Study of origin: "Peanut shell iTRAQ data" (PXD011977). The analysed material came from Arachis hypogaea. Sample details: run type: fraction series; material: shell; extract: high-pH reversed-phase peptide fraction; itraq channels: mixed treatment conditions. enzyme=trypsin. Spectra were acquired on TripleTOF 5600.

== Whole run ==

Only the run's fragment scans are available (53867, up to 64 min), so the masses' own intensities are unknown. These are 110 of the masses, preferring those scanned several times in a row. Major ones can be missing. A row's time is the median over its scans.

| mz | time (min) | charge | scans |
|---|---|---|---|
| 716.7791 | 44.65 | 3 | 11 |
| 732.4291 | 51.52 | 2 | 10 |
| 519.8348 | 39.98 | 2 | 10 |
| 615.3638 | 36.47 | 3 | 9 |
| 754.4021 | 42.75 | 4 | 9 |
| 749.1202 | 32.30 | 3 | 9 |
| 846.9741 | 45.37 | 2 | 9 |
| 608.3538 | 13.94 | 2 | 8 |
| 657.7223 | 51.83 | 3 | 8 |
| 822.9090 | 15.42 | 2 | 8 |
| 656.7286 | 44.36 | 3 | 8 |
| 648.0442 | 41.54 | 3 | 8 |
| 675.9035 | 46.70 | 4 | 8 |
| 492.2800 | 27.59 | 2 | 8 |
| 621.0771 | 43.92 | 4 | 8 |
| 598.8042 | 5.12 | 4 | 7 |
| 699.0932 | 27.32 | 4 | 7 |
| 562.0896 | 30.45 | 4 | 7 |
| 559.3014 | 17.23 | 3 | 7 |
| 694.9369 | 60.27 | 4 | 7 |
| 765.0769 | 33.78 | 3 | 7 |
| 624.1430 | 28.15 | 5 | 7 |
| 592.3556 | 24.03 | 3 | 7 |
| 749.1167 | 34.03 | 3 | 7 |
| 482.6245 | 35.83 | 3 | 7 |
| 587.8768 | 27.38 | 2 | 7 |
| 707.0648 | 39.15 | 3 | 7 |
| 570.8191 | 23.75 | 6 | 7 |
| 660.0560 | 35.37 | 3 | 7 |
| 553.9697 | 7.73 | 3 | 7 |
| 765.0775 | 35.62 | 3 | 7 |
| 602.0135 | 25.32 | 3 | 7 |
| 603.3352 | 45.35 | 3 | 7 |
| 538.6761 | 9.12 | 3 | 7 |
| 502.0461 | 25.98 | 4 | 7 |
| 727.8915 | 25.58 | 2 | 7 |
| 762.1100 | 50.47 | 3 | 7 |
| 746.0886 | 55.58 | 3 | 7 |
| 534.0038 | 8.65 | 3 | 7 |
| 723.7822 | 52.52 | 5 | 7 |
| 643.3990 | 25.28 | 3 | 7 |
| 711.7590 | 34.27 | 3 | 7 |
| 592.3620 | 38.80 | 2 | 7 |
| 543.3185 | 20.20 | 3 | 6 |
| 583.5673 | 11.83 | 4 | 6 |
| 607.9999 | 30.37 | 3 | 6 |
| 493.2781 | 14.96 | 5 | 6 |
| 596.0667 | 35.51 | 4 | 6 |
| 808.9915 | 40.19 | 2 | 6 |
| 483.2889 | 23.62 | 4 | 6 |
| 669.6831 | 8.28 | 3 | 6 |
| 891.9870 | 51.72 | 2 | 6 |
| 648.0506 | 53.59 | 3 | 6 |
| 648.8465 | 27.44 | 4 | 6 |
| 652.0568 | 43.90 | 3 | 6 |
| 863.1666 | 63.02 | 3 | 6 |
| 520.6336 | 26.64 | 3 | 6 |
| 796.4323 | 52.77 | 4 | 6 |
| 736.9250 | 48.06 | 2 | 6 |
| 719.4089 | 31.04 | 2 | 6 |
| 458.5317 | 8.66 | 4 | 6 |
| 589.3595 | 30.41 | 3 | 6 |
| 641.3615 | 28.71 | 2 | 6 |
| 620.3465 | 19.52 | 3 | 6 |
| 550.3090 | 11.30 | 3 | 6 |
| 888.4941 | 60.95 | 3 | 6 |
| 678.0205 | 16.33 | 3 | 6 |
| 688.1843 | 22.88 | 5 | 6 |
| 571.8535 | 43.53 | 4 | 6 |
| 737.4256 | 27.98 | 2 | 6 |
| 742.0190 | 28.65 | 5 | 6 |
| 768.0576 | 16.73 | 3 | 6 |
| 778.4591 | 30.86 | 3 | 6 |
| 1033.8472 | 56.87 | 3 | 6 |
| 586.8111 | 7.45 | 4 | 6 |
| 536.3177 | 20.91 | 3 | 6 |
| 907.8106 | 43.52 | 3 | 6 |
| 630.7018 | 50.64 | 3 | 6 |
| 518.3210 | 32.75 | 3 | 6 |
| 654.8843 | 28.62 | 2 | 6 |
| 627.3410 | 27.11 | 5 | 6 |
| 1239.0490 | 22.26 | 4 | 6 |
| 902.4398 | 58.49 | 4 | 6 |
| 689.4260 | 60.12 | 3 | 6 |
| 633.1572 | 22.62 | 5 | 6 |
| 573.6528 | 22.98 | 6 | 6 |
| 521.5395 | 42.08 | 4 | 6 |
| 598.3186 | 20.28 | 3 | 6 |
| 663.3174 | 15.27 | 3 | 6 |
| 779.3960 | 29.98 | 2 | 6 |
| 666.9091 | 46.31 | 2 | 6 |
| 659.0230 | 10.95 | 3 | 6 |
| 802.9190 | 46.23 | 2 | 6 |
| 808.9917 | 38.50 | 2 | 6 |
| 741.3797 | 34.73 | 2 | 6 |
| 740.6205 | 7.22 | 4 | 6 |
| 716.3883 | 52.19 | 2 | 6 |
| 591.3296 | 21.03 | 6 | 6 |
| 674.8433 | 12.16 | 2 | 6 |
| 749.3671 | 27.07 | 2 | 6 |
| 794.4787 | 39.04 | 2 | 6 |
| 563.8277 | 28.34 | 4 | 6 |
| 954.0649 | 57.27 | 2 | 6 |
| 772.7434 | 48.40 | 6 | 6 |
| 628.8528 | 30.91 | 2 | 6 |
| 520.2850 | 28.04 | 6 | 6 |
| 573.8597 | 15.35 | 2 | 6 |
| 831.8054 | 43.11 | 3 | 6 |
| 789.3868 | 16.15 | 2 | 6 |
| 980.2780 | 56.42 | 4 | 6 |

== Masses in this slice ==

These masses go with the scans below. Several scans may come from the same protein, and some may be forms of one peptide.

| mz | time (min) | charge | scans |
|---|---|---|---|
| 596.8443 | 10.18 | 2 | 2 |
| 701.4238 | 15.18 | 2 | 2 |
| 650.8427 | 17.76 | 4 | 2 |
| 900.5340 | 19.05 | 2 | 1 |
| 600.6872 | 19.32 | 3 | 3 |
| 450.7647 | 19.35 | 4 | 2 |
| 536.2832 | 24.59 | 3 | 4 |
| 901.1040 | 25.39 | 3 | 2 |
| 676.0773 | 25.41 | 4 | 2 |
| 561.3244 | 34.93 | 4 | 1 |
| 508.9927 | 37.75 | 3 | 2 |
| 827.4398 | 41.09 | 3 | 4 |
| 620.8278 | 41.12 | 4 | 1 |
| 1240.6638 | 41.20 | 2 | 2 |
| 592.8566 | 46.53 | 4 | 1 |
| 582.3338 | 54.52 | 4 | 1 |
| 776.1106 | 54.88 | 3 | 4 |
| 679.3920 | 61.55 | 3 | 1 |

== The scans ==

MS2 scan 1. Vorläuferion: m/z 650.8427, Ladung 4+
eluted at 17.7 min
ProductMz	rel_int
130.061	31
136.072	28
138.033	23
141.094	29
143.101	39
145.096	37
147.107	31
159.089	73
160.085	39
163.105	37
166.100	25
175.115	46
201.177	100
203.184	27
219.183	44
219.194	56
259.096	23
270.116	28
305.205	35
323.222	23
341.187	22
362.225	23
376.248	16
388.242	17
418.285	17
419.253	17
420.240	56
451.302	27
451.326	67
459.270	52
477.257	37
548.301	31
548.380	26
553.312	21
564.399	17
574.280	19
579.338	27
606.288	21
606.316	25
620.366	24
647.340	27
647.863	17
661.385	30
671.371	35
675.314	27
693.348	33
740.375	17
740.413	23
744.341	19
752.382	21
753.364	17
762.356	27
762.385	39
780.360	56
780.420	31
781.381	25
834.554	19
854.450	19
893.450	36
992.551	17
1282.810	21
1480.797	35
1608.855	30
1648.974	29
ID: [+304.2054]-DGESSIVEWNESEGAVK[+304.2054]R (0.99)
From: CTLH domain-containing protein (Ahy_A02g006296, A0A445E9T9)
Identified fragments: 159.089 -> Imm-W, 175.115 -> y1, 420.240 -> b1, 477.257 -> b2, 606.316 -> b3, 675.314 -> b4-H2O, 693.348 -> b4, 762.356 -> b5-H2O, 780.360 -> b5, 834.554 -> y5, 854.450 -> y12++, 893.450 -> b6, 1608.855 -> y11

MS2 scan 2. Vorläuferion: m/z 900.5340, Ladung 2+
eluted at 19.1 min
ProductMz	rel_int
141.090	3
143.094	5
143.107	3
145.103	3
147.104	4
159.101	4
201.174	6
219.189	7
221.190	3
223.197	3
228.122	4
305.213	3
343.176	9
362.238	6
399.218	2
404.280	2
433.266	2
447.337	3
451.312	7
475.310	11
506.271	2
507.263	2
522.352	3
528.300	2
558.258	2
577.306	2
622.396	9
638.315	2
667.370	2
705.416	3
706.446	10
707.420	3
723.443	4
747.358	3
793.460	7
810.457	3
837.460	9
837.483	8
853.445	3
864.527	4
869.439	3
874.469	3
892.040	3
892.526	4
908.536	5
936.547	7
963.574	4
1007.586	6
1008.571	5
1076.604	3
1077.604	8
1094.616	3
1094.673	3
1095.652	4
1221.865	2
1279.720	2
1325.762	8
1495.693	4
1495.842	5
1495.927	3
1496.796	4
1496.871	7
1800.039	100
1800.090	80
ID: [+304.2054]-GIFTNVASPSAK[+304.2054] (0.99)
From: Sedoheptulose-1,7-bisphosphatase, chloroplastic (Ahy_A07g032659, A0A445C7I8)
Identified fragments: 305.213 -> whole tag, 362.238 -> b1, 451.312 -> y1, 475.310 -> b2, 522.352 -> y2, 622.396 -> b3, 705.416 -> b4-H2O, 706.446 -> y4, 723.443 -> b4, 793.460 -> y5, 837.483 -> b5, 936.547 -> b6, 963.574 -> y7, 1007.586 -> b7, 1076.604 -> b8-H2O, 1077.604 -> y8, 1094.616 -> b8, 1325.762 -> y10, 1800.039 -> prec

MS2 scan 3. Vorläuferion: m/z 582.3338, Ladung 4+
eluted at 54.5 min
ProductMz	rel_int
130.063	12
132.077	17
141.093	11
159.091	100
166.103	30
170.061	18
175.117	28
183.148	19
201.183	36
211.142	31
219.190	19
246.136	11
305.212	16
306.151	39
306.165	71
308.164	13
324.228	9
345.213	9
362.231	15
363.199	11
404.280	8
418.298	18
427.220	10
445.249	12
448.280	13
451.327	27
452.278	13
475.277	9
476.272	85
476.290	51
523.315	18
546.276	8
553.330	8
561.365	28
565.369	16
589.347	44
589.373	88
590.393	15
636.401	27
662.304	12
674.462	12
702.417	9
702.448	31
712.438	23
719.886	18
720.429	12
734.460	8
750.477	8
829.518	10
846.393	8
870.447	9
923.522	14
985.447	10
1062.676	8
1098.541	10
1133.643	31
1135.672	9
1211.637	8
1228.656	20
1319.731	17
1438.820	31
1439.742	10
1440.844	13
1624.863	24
ID: [+304.2054]-GNLIWPLLLDNVRPDMR (0.90)
From: NADP-dependent glyceraldehyde-3-phosphate dehydrogenase (Ahy_A01g001353, A0A445ENB5)
Identified fragments: 159.091 -> Imm-W, 175.117 -> y1, 305.212 -> whole tag, 306.165 -> y2, 324.228 -> int PLL, 362.231 -> b1, 448.280 -> a2, 476.272 -> b2, 561.365 -> a3, 702.448 -> b4, 719.886 -> y12++, 985.447 -> y8-NH3, 1098.541 -> y9-NH3, 1211.637 -> y10-NH3, 1228.656 -> y10, 1624.863 -> y13

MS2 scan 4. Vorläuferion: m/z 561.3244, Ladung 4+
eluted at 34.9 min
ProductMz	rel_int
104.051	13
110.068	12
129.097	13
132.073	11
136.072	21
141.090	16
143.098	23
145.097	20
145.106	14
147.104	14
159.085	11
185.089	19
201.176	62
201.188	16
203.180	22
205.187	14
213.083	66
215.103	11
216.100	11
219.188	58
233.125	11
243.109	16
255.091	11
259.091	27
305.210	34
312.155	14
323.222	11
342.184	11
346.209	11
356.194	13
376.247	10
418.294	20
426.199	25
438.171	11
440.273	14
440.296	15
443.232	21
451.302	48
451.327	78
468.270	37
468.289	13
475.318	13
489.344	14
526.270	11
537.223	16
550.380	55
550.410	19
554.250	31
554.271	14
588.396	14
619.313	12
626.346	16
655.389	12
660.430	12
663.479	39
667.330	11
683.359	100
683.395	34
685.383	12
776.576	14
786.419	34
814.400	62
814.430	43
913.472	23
ID: [+304.2054]-YTGGMVPDVNQIIVK[+304.2054] (0.99)
From: Sedoheptulose-1,7-bisphosphatase, chloroplastic (Ahy_A07g032659, A0A445C7I8)
Identified fragments: 104.051 -> Imm-M, 305.210 -> whole tag, 312.155 -> int VPD, 426.199 -> int PDVN, 440.273 -> a1, 451.327 -> y1, 468.270 -> b1, 550.380 -> y2, 554.250 -> int PDVNQ, 626.346 -> b3, 663.479 -> y3, 683.359 -> b4, 814.400 -> b5, 913.472 -> b6

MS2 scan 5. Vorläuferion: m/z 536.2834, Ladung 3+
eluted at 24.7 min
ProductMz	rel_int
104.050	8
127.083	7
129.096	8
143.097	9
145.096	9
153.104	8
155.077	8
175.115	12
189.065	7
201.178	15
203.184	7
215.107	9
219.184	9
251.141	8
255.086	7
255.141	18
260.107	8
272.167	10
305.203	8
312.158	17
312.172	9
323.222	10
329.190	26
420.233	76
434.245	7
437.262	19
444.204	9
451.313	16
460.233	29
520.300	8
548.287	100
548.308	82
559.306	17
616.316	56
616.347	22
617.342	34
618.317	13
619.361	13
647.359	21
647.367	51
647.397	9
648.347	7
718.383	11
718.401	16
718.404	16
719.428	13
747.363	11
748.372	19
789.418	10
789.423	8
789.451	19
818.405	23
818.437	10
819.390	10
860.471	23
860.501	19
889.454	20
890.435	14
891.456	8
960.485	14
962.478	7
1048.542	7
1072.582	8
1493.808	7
ID: [+304.2054]-DQVAAAMGVMGPR (0.99)
From: Sedoheptulose-1,7-bisphosphatase, chloroplastic (Ahy_A07g032659, A0A445C7I8)
Identified fragments: 104.050 -> Imm-M, 255.141 -> y2-NH3, 260.107 -> int AMG, 272.167 -> y2, 312.172 -> y3-NH3, 329.190 -> y3, 420.233 -> b1, 460.233 -> y4, 520.300 -> a2, 548.308 -> b2, 559.306 -> y5, 616.316 -> y6, 619.361 -> a3, 647.367 -> b3, 718.404 -> b4, 747.363 -> y7, 789.451 -> b5, 818.405 -> y8, 860.471 -> b6, 889.454 -> y9, 960.485 -> y10, 1048.542 -> b8

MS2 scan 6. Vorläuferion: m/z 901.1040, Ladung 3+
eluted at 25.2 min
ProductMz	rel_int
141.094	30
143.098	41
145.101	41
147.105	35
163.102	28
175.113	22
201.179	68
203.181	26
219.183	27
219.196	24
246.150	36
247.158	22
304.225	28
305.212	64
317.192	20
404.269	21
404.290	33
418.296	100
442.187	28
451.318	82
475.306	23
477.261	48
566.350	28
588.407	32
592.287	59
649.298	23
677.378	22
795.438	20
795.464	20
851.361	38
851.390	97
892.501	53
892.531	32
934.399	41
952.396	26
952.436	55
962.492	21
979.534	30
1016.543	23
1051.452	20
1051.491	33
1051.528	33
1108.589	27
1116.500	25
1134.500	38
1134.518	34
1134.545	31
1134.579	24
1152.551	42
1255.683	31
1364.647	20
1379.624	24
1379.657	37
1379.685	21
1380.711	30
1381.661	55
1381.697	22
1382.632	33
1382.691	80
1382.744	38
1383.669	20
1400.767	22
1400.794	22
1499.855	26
ID: [+304.2054]-GDDGSDTVTFM[+15.9949]FESPTQDK[+304.2054] (0.99)
From: DNA sliding clamp PCNA (Ahy_A06g026732, A0A445CLH1)
Identified fragments: 305.212 -> whole tag, 451.318 -> y1, 477.261 -> b2, 566.350 -> y2, 592.287 -> b3, 649.298 -> b4, 677.378 -> y3-NH3, 795.464 -> y4, 851.361 -> b6, 892.501 -> y5, 934.399 -> b7-H2O, 962.492 -> y6-NH3, 979.534 -> y6, 1051.491 -> b8, 1108.589 -> y7, 1134.518 -> b9-H2O, 1152.551 -> b9, 1382.632 -> b11-CH4SO

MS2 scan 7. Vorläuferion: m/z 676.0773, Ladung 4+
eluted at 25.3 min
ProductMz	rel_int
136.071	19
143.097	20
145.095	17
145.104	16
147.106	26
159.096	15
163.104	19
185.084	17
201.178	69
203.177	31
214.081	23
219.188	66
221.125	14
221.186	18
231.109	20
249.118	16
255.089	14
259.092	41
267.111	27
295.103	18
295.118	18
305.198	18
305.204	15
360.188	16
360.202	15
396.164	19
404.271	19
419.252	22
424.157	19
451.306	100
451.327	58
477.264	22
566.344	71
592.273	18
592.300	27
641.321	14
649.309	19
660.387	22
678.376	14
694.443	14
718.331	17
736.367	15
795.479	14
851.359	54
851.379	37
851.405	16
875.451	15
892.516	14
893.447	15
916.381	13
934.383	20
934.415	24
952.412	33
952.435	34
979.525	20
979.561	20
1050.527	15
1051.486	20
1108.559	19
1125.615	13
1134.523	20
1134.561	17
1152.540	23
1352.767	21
Same neutral mass as scan 6, at another charge and at about the same time. The peaks in common include scan 6's b4, b6, b8, b9, y1, y2, y5 and y6.
ID: [+304.2054]-GDDGSDTVTFM[+15.9949]FESPTQDK[+304.2054] (0.99)
From: DNA sliding clamp PCNA (Ahy_A06g026732, A0A445CLH1)
Identified fragments: 424.157 -> int M[+15.9949]FE, 451.327 -> y1, 477.264 -> b2, 566.344 -> y2, 649.309 -> b4, 718.331 -> b5-H2O, 851.359 -> b6, 875.451 -> y12++, 892.516 -> y5, 934.415 -> b7-H2O, 952.412 -> b7, 979.525 -> y6, 1051.486 -> b8, 1108.559 -> y7, 1134.523 -> b9-H2O, 1152.540 -> b9

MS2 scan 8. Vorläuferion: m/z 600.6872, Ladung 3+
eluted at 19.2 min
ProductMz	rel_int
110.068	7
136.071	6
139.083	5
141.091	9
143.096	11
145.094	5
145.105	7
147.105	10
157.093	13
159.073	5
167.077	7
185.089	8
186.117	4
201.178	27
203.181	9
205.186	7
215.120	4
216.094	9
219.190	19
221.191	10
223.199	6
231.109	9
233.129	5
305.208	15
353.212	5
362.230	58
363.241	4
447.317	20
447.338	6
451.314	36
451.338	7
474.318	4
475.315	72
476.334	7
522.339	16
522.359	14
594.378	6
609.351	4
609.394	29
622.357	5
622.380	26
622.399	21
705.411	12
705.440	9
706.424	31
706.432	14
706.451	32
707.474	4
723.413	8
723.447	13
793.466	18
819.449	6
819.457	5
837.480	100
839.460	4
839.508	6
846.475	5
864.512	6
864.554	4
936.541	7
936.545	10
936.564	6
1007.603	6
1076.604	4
The same neutral mass as scan 2, in a different charge state and at about the same time. Recurring here: scan 2's b2, b4, b5, b6, y1, y2, y4 and y5.
ID: [+304.2054]-GIFTNVASPSAK[+304.2054] (0.99)
From: Sedoheptulose-1,7-bisphosphatase, chloroplastic (Ahy_A07g032659, A0A445C7I8)
Identified fragments: 185.089 -> int SP, 362.230 -> b1, 447.317 -> a2, 451.314 -> y1, 475.315 -> b2, 522.359 -> y2, 609.394 -> y3, 622.380 -> b3, 705.411 -> b4-H2O, 706.432 -> y4, 723.447 -> b4, 793.466 -> y5, 819.457 -> b5-H2O, 837.480 -> b5, 864.512 -> y6, 936.545 -> b6, 1076.604 -> b8-H2O

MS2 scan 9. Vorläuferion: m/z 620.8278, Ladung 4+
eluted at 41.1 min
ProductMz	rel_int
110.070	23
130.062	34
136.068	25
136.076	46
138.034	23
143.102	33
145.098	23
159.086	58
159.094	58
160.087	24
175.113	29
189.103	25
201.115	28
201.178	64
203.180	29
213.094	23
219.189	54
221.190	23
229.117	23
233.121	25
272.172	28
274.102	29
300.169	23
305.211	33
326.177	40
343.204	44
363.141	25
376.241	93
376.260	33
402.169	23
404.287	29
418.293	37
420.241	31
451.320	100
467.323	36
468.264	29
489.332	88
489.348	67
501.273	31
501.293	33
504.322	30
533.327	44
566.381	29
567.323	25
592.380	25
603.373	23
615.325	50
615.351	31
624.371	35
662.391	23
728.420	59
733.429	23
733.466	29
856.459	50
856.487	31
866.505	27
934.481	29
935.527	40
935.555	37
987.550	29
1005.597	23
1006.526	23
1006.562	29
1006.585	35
ID: [+304.2054]-AIMISDAMETGTVQINSAPAR (0.90)
From: a variant or close relative of NADP-dependent glyceraldehyde-3-phosphate dehydrogenase (Ahy_A01g001353, A0A445ENB5)
Identified fragments: 305.211 -> whole tag, 326.177 -> y3-NH3, 343.204 -> y3, 489.332 -> b2, 501.273 -> y5, 592.380 -> a3, 615.325 -> y6, 733.466 -> b4, 856.459 -> y8, 935.527 -> b6, 1006.562 -> b7

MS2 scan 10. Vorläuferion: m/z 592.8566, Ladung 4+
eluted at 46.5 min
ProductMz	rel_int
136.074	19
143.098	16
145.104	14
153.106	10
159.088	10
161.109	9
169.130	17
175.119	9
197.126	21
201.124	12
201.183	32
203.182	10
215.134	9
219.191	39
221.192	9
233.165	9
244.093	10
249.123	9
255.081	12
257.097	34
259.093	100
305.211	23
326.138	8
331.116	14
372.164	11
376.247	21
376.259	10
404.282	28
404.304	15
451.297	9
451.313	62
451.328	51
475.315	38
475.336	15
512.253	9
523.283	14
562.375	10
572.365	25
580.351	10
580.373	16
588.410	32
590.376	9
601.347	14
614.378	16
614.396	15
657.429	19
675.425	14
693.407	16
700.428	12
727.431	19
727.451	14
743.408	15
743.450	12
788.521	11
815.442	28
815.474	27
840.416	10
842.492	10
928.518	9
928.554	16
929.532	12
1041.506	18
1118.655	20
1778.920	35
ID: [+304.2054]-VAISLSNELPVVVEYK[+304.2054] (0.99)
From: a variant or close relative of DNA sliding clamp PCNA (Ahy_A06g026732, A0A445CLH1)
Identified fragments: 136.074 -> Imm-Y, 305.211 -> whole tag, 404.282 -> b1, 451.313 -> y1, 475.315 -> b2, 588.410 -> b3, 614.378 -> y2, 657.429 -> b4-H2O, 675.425 -> b4, 788.521 -> b5, 842.492 -> y4, 1118.655 -> b8

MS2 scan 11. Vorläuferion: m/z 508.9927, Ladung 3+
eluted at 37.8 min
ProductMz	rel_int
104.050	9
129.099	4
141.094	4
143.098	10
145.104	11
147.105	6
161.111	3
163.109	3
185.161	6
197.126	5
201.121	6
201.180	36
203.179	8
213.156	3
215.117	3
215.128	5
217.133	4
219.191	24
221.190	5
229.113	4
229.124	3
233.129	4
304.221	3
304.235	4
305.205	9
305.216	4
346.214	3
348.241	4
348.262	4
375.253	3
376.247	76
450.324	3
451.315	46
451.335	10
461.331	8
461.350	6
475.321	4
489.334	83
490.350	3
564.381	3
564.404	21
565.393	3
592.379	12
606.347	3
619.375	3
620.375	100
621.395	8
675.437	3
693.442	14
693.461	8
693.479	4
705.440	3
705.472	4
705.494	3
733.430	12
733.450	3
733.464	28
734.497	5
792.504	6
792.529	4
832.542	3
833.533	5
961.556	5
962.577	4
ID: [+304.2054]-AIMLVELK[+304.2054] (0.99)
From: CTLH domain-containing protein (Ahy_A02g006296, A0A445E9T9)
Identified fragments: 104.050 -> Imm-M, 346.214 -> y6+++, 376.247 -> b1, 451.315 -> y1, 461.331 -> a2, 489.334 -> b2, 564.404 -> y2, 592.379 -> a3, 620.375 -> b3, 675.437 -> y3-H2O, 693.442 -> y3, 733.464 -> b4, 792.504 -> y4, 832.542 -> b5, 961.556 -> b6

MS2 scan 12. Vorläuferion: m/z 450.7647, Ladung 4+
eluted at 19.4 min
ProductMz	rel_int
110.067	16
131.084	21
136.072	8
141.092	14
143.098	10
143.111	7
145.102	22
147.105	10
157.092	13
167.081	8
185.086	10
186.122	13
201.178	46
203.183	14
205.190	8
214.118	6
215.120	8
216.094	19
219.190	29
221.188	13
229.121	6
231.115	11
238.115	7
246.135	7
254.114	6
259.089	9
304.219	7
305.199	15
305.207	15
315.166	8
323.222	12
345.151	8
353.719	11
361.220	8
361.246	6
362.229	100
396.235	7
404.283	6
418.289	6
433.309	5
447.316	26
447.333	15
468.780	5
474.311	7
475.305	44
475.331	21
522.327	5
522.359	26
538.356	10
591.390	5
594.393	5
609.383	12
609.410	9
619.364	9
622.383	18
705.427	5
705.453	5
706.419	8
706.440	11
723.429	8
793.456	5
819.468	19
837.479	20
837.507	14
The same neutral mass as scan 8, in a different charge state and at about the same time. The peaks in common include scan 8's b1, b3, b4, b5, y2, y3, y4 and y5.
ID: [+304.2054]-GIFTNVASPSAK[+304.2054] (0.99)
From: Sedoheptulose-1,7-bisphosphatase, chloroplastic (Ahy_A07g032659, A0A445C7I8)
Identified fragments: 305.199 -> y3++, 315.166 -> int TNV, 353.719 -> y4++, 362.229 -> b1, 447.316 -> a2, 522.359 -> y2, 594.393 -> a3, 609.383 -> y3, 622.383 -> b3, 705.427 -> b4-H2O, 706.440 -> y4, 723.429 -> b4, 793.456 -> y5, 819.468 -> b5-H2O, 837.479 -> b5

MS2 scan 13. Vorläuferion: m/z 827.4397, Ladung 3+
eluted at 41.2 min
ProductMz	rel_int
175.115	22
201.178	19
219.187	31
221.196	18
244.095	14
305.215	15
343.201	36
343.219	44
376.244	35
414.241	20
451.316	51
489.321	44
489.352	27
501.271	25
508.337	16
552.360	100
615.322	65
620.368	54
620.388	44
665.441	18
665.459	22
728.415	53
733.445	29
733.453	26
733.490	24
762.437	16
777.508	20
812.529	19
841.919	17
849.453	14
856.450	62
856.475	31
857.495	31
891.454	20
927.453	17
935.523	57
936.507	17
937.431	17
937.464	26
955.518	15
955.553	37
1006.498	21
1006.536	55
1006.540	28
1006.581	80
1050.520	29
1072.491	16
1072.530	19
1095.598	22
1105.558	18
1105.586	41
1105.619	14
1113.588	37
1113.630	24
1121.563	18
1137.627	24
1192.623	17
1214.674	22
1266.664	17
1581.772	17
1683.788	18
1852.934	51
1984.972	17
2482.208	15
The same neutral mass as scan 9, in a different charge state and at about the same time. Recurring here: scan 9's b2, b4, b6, b7, y3, y5, y6 and y8.
ID: [+304.2054]-AIMISDAMETGTVQINSAPAR (0.99)
From: a variant or close relative of NADP-dependent glyceraldehyde-3-phosphate dehydrogenase (Ahy_A01g001353, A0A445ENB5)
Identified fragments: 175.115 -> y1, 343.201 -> y3, 376.244 -> b1, 414.241 -> y4, 489.321 -> b2, 501.271 -> y5, 615.322 -> y6, 620.368 -> b3, 728.415 -> y7, 733.453 -> b4, 856.475 -> y8, 935.523 -> b6, 955.518 -> y9, 1006.540 -> b7, 1095.598 -> y11-H2O, 1113.588 -> y11

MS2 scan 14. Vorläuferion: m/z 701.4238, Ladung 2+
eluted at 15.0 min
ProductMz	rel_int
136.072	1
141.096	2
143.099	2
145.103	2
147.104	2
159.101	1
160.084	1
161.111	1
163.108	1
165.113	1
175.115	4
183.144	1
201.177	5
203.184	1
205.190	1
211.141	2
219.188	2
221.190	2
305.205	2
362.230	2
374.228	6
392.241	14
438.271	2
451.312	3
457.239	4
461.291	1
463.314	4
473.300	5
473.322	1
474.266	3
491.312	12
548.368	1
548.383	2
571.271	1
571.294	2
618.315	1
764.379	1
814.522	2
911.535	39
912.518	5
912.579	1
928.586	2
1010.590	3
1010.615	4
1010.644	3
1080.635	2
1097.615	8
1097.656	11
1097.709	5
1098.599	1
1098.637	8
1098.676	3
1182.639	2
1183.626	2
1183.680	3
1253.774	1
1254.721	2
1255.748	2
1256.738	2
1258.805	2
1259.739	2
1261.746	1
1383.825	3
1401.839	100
ID: [+304.2054]-SVPIINPTTR (0.90)
From: a variant or close relative of NADP-dependent glyceraldehyde-3-phosphate dehydrogenase (Ahy_A01g001353, A0A445ENB5)
Identified fragments: 392.241 -> b1, 438.271 -> int PIIN, 457.239 -> y4-NH3, 463.314 -> a2, 473.300 -> b2-H2O, 474.266 -> y4, 491.312 -> b2, 571.294 -> y5-NH3, 814.522 -> b5, 911.535 -> y8, 928.586 -> b6, 1010.590 -> y9, 1401.839 -> prec

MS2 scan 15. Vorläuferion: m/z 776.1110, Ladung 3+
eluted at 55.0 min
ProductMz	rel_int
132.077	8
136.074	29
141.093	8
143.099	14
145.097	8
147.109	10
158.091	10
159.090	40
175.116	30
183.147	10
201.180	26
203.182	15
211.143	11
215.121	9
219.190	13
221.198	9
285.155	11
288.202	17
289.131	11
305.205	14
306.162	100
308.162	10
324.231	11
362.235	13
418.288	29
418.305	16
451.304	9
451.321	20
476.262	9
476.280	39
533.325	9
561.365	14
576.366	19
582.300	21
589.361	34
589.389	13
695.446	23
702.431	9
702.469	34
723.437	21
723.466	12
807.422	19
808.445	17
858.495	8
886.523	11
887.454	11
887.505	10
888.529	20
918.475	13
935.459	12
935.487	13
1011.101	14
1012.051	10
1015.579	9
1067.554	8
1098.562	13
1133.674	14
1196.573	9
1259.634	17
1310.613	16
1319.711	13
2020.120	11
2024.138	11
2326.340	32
The same neutral mass as scan 3, at another charge. The peaks in common include that scan's b1, b2, y1 and y2.
ID: [+304.2054]-GNLIWPLLLDNVRPDMR (0.90)
From: NADP-dependent glyceraldehyde-3-phosphate dehydrogenase (Ahy_A01g001353, A0A445ENB5)
Identified fragments: 158.091 -> y1-NH3, 159.090 -> Imm-W, 175.116 -> y1, 289.131 -> y2-NH3, 306.162 -> y2, 324.231 -> int PLL, 362.235 -> b1, 476.280 -> b2, 561.365 -> a3, 589.361 -> b3, 887.454 -> y7, 888.529 -> b5

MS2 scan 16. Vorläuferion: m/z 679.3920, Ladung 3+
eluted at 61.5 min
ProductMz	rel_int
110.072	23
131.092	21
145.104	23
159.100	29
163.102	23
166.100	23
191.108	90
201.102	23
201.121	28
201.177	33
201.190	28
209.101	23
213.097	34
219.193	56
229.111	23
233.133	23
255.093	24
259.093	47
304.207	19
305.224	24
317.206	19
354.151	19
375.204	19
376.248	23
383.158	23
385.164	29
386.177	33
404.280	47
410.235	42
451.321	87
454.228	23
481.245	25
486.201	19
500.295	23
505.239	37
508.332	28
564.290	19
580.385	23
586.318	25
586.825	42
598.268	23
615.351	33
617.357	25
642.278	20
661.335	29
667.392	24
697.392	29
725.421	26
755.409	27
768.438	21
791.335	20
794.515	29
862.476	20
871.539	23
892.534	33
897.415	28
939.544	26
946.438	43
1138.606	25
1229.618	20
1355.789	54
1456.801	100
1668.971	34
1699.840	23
ID: no confident match

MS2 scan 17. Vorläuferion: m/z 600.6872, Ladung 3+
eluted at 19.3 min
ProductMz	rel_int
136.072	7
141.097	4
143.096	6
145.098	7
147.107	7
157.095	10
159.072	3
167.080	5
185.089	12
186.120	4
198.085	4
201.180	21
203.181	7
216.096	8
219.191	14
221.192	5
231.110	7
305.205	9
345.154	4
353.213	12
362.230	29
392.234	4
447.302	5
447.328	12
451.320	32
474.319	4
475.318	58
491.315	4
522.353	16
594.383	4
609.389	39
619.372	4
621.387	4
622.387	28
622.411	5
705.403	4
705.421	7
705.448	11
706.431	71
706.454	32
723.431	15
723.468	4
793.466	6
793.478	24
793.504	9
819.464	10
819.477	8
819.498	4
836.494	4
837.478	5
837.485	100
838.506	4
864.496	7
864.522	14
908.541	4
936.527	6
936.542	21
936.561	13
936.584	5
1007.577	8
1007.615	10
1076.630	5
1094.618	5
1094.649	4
The same precursor as scan 8 and at about the same time. Recurring here: that scan's b5, b6, y1, y2, y3, y4, y5 and y6.
ID: [+304.2054]-GIFTNVASPSAK[+304.2054] (0.99)
From: Sedoheptulose-1,7-bisphosphatase, chloroplastic (Ahy_A07g032659, A0A445C7I8)
Identified fragments: 198.085 -> int TN-H2O, 216.096 -> int TN, 362.230 -> b1, 447.328 -> a2, 451.320 -> y1, 475.318 -> b2, 522.353 -> y2, 594.383 -> a3, 609.389 -> y3, 622.387 -> b3, 705.421 -> b4-H2O, 706.431 -> y4, 723.431 -> b4, 793.478 -> y5, 819.464 -> b5-H2O, 837.478 -> b5, 864.522 -> y6, 936.542 -> b6, 1007.577 -> b7, 1094.618 -> b8

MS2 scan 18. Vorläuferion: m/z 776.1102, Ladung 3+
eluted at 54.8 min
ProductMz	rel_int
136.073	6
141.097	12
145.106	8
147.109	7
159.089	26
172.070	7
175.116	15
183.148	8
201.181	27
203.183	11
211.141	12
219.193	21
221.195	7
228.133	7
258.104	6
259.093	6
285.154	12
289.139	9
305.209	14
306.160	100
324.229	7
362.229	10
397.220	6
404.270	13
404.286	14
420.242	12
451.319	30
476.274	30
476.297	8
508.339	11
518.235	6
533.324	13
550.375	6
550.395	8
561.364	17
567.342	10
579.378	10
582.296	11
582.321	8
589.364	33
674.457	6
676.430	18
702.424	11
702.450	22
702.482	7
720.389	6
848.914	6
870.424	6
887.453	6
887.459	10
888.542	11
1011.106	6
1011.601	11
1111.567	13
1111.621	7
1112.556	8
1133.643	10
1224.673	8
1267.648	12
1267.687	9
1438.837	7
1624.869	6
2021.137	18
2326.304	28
The same precursor as scan 15 and at about the same time. Shared peaks include scan 15's b1, b2, b3, y1, y2 and y7.
ID: [+304.2054]-GNLIWPLLLDNVRPDMR (0.99)
From: NADP-dependent glyceraldehyde-3-phosphate dehydrogenase (Ahy_A01g001353, A0A445ENB5)
Identified fragments: 159.089 -> Imm-W, 175.116 -> y1, 306.160 -> y2, 324.229 -> int PLL, 362.229 -> b1, 397.220 -> int IWP, 476.274 -> b2, 518.235 -> y4, 561.364 -> a3, 589.364 -> b3, 702.450 -> b4, 870.424 -> y7-NH3, 887.453 -> y7, 1624.869 -> y13, 2021.137 -> b15, 2326.304 -> prec

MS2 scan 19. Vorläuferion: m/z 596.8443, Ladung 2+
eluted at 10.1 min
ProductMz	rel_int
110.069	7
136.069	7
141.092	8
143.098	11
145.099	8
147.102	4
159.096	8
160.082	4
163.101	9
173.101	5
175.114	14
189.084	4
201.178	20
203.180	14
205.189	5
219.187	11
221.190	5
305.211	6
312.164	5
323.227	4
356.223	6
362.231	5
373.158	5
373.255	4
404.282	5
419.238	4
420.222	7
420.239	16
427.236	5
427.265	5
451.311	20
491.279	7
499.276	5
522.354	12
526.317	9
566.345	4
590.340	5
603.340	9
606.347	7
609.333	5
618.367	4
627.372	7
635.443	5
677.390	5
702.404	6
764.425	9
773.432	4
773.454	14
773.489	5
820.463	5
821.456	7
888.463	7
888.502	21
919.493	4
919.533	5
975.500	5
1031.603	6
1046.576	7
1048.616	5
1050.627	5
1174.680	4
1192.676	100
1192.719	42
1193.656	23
ID: [+304.2054]-DAVTEVVR (0.90)
From: NADP-dependent glyceraldehyde-3-phosphate dehydrogenase (Ahy_A01g001353, A0A445ENB5)
Identified fragments: 305.211 -> whole tag, 356.223 -> y3-NH3, 373.255 -> y3, 420.239 -> b1, 491.279 -> b2, 590.340 -> b3, 603.340 -> y5, 702.404 -> y6, 773.454 -> y7, 919.493 -> b6, 1192.676 -> prec

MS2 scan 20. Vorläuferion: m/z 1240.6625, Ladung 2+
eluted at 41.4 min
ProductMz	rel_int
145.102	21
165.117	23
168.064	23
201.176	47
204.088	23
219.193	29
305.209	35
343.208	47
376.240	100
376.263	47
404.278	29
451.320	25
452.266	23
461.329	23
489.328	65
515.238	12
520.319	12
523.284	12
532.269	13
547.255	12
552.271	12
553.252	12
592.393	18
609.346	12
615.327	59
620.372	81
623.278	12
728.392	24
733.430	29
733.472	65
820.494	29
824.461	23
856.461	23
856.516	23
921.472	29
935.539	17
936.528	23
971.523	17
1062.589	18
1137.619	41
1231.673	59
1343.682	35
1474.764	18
The same neutral mass as scan 13, in a different charge state and at about the same time. The peaks in common include that scan's b2, b3, y3, y6 and y8.
ID: [+304.2054]-AIMISDAMETGTVQINSAPAR (0.90)
From: a variant or close relative of NADP-dependent glyceraldehyde-3-phosphate dehydrogenase (Ahy_A01g001353, A0A445ENB5)
Identified fragments: 305.209 -> whole tag, 343.208 -> y3, 489.328 -> b2, 615.327 -> y6, 620.372 -> b3, 728.392 -> y7, 733.472 -> b4, 820.494 -> b5, 856.461 -> y8, 1343.682 -> y13

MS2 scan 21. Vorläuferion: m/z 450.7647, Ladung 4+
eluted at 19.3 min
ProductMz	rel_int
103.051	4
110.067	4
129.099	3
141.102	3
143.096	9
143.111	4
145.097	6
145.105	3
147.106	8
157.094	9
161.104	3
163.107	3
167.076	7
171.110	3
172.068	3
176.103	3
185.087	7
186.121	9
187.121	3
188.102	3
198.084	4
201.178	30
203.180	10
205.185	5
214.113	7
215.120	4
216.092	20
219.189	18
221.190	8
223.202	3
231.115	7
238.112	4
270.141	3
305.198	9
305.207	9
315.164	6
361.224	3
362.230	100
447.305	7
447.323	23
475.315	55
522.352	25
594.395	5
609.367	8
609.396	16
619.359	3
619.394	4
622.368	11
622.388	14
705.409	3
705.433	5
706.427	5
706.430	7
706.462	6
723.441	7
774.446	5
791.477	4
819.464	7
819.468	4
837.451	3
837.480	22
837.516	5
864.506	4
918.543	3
Same precursor as scan 12 and at about the same time. Recurring here: that scan's b1, b3, b4, b5, y2, y3, y3++ and y4.
ID: [+304.2054]-GIFTNVASPSAK[+304.2054] (0.99)
From: Sedoheptulose-1,7-bisphosphatase, chloroplastic (Ahy_A07g032659, A0A445C7I8)
Identified fragments: 305.198 -> y3++, 315.164 -> int TNV, 362.230 -> b1, 447.323 -> a2, 475.315 -> b2, 522.352 -> y2, 594.395 -> a3, 609.396 -> y3, 622.388 -> b3, 705.433 -> b4-H2O, 706.430 -> y4, 723.441 -> b4, 819.468 -> b5-H2O, 837.480 -> b5, 864.506 -> y6, 918.543 -> b6-H2O

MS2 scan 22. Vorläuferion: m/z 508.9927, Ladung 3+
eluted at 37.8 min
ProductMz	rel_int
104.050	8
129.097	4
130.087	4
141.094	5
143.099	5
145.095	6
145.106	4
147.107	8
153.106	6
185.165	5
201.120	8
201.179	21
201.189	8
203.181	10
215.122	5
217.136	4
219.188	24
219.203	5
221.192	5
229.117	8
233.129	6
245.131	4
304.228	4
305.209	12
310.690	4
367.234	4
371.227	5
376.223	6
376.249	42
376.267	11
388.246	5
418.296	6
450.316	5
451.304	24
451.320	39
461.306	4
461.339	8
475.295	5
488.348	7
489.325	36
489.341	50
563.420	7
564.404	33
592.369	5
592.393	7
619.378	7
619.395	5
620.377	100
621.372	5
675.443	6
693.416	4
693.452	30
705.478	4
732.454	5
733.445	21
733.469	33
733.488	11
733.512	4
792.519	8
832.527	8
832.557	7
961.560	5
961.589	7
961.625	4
Same precursor as scan 11 and at about the same time. Recurring here: scan 11's b3, b4, b5, b6, y1, y2, y3 and y4.
ID: [+304.2054]-AIMLVELK[+304.2054] (0.99)
From: CTLH domain-containing protein (Ahy_A02g006296, A0A445E9T9)
Identified fragments: 104.050 -> Imm-M, 217.136 -> int IM-CO, 245.131 -> int IM, 376.249 -> b1, 388.246 -> y4-NH3++, 451.320 -> y1, 461.339 -> a2, 489.341 -> b2, 564.404 -> y2, 592.369 -> a3, 620.377 -> b3, 675.443 -> y3-H2O, 693.452 -> y3, 733.469 -> b4, 792.519 -> y4, 832.527 -> b5, 961.560 -> b6

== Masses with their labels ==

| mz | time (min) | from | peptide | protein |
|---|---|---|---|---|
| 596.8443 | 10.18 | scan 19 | [+304.2054]-DAVTEVVR | NADP-dependent glyceraldehyde-3-phosphate dehydrogenase (A0A445ENB5) |
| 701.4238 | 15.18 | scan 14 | [+304.2054]-SVPIINPTTR | a variant or close relative of NADP-dependent glyceraldehyde-3-phosphate dehydrogenase (A0A445ENB5) |
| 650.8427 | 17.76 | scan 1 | [+304.2054]-DGESSIVEWNESEGAVK[+304.2054]R | CTLH domain-containing protein (A0A445E9T9) |
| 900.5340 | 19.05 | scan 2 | [+304.2054]-GIFTNVASPSAK[+304.2054] | Sedoheptulose-1,7-bisphosphatase, chloroplastic (A0A445C7I8) |
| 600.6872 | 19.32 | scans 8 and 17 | [+304.2054]-GIFTNVASPSAK[+304.2054] | Sedoheptulose-1,7-bisphosphatase, chloroplastic (A0A445C7I8) |
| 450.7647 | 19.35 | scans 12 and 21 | [+304.2054]-GIFTNVASPSAK[+304.2054] | Sedoheptulose-1,7-bisphosphatase, chloroplastic (A0A445C7I8) |
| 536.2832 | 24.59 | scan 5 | [+304.2054]-DQVAAAMGVMGPR | Sedoheptulose-1,7-bisphosphatase, chloroplastic (A0A445C7I8) |
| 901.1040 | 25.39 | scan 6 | [+304.2054]-GDDGSDTVTFM[+15.9949]FESPTQDK[+304.2054] | DNA sliding clamp PCNA (A0A445CLH1) |
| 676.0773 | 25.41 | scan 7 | [+304.2054]-GDDGSDTVTFM[+15.9949]FESPTQDK[+304.2054] | DNA sliding clamp PCNA (A0A445CLH1) |
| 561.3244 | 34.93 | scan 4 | [+304.2054]-YTGGMVPDVNQIIVK[+304.2054] | Sedoheptulose-1,7-bisphosphatase, chloroplastic (A0A445C7I8) |
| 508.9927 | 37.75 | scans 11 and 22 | [+304.2054]-AIMLVELK[+304.2054] | CTLH domain-containing protein (A0A445E9T9) |
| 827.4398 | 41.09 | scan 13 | [+304.2054]-AIMISDAMETGTVQINSAPAR | a variant or close relative of NADP-dependent glyceraldehyde-3-phosphate dehydrogenase (A0A445ENB5) |
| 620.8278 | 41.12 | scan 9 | [+304.2054]-AIMISDAMETGTVQINSAPAR | a variant or close relative of NADP-dependent glyceraldehyde-3-phosphate dehydrogenase (A0A445ENB5) |
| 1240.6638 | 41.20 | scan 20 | [+304.2054]-AIMISDAMETGTVQINSAPAR | a variant or close relative of NADP-dependent glyceraldehyde-3-phosphate dehydrogenase (A0A445ENB5) |
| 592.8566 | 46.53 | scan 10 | [+304.2054]-VAISLSNELPVVVEYK[+304.2054] | a variant or close relative of DNA sliding clamp PCNA (A0A445CLH1) |
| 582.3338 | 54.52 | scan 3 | [+304.2054]-GNLIWPLLLDNVRPDMR | NADP-dependent glyceraldehyde-3-phosphate dehydrogenase (A0A445ENB5) |
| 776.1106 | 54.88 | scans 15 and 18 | [+304.2054]-GNLIWPLLLDNVRPDMR | NADP-dependent glyceraldehyde-3-phosphate dehydrogenase (A0A445ENB5) |
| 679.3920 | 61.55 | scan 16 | unassigned | - |

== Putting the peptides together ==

- Scans 1, 11 and 22: 2 peptides of CTLH domain-containing protein (Ahy_A02g006296, A0A445E9T9). These scans cover residues 255-262 and 692-709 of its 1252 residues.
- Scans 2, 4, 5, 8, 12, 17 and 21: 3 peptides of Sedoheptulose-1,7-bisphosphatase, chloroplastic (Ahy_A07g032659, A0A445C7I8). These scans cover residues 276-288, 357-371 and 374-385 of its 460 residues.
- Scans 3, 9, 13, 14, 15, 18, 19 and 20: 4 peptides of NADP-dependent glyceraldehyde-3-phosphate dehydrogenase (Ahy_A01g001353, A0A445ENB5) or of its close relatives.
- Scans 6, 7 and 10: 2 peptides of DNA sliding clamp PCNA (Ahy_A06g026732, A0A445CLH1) or of its close relatives.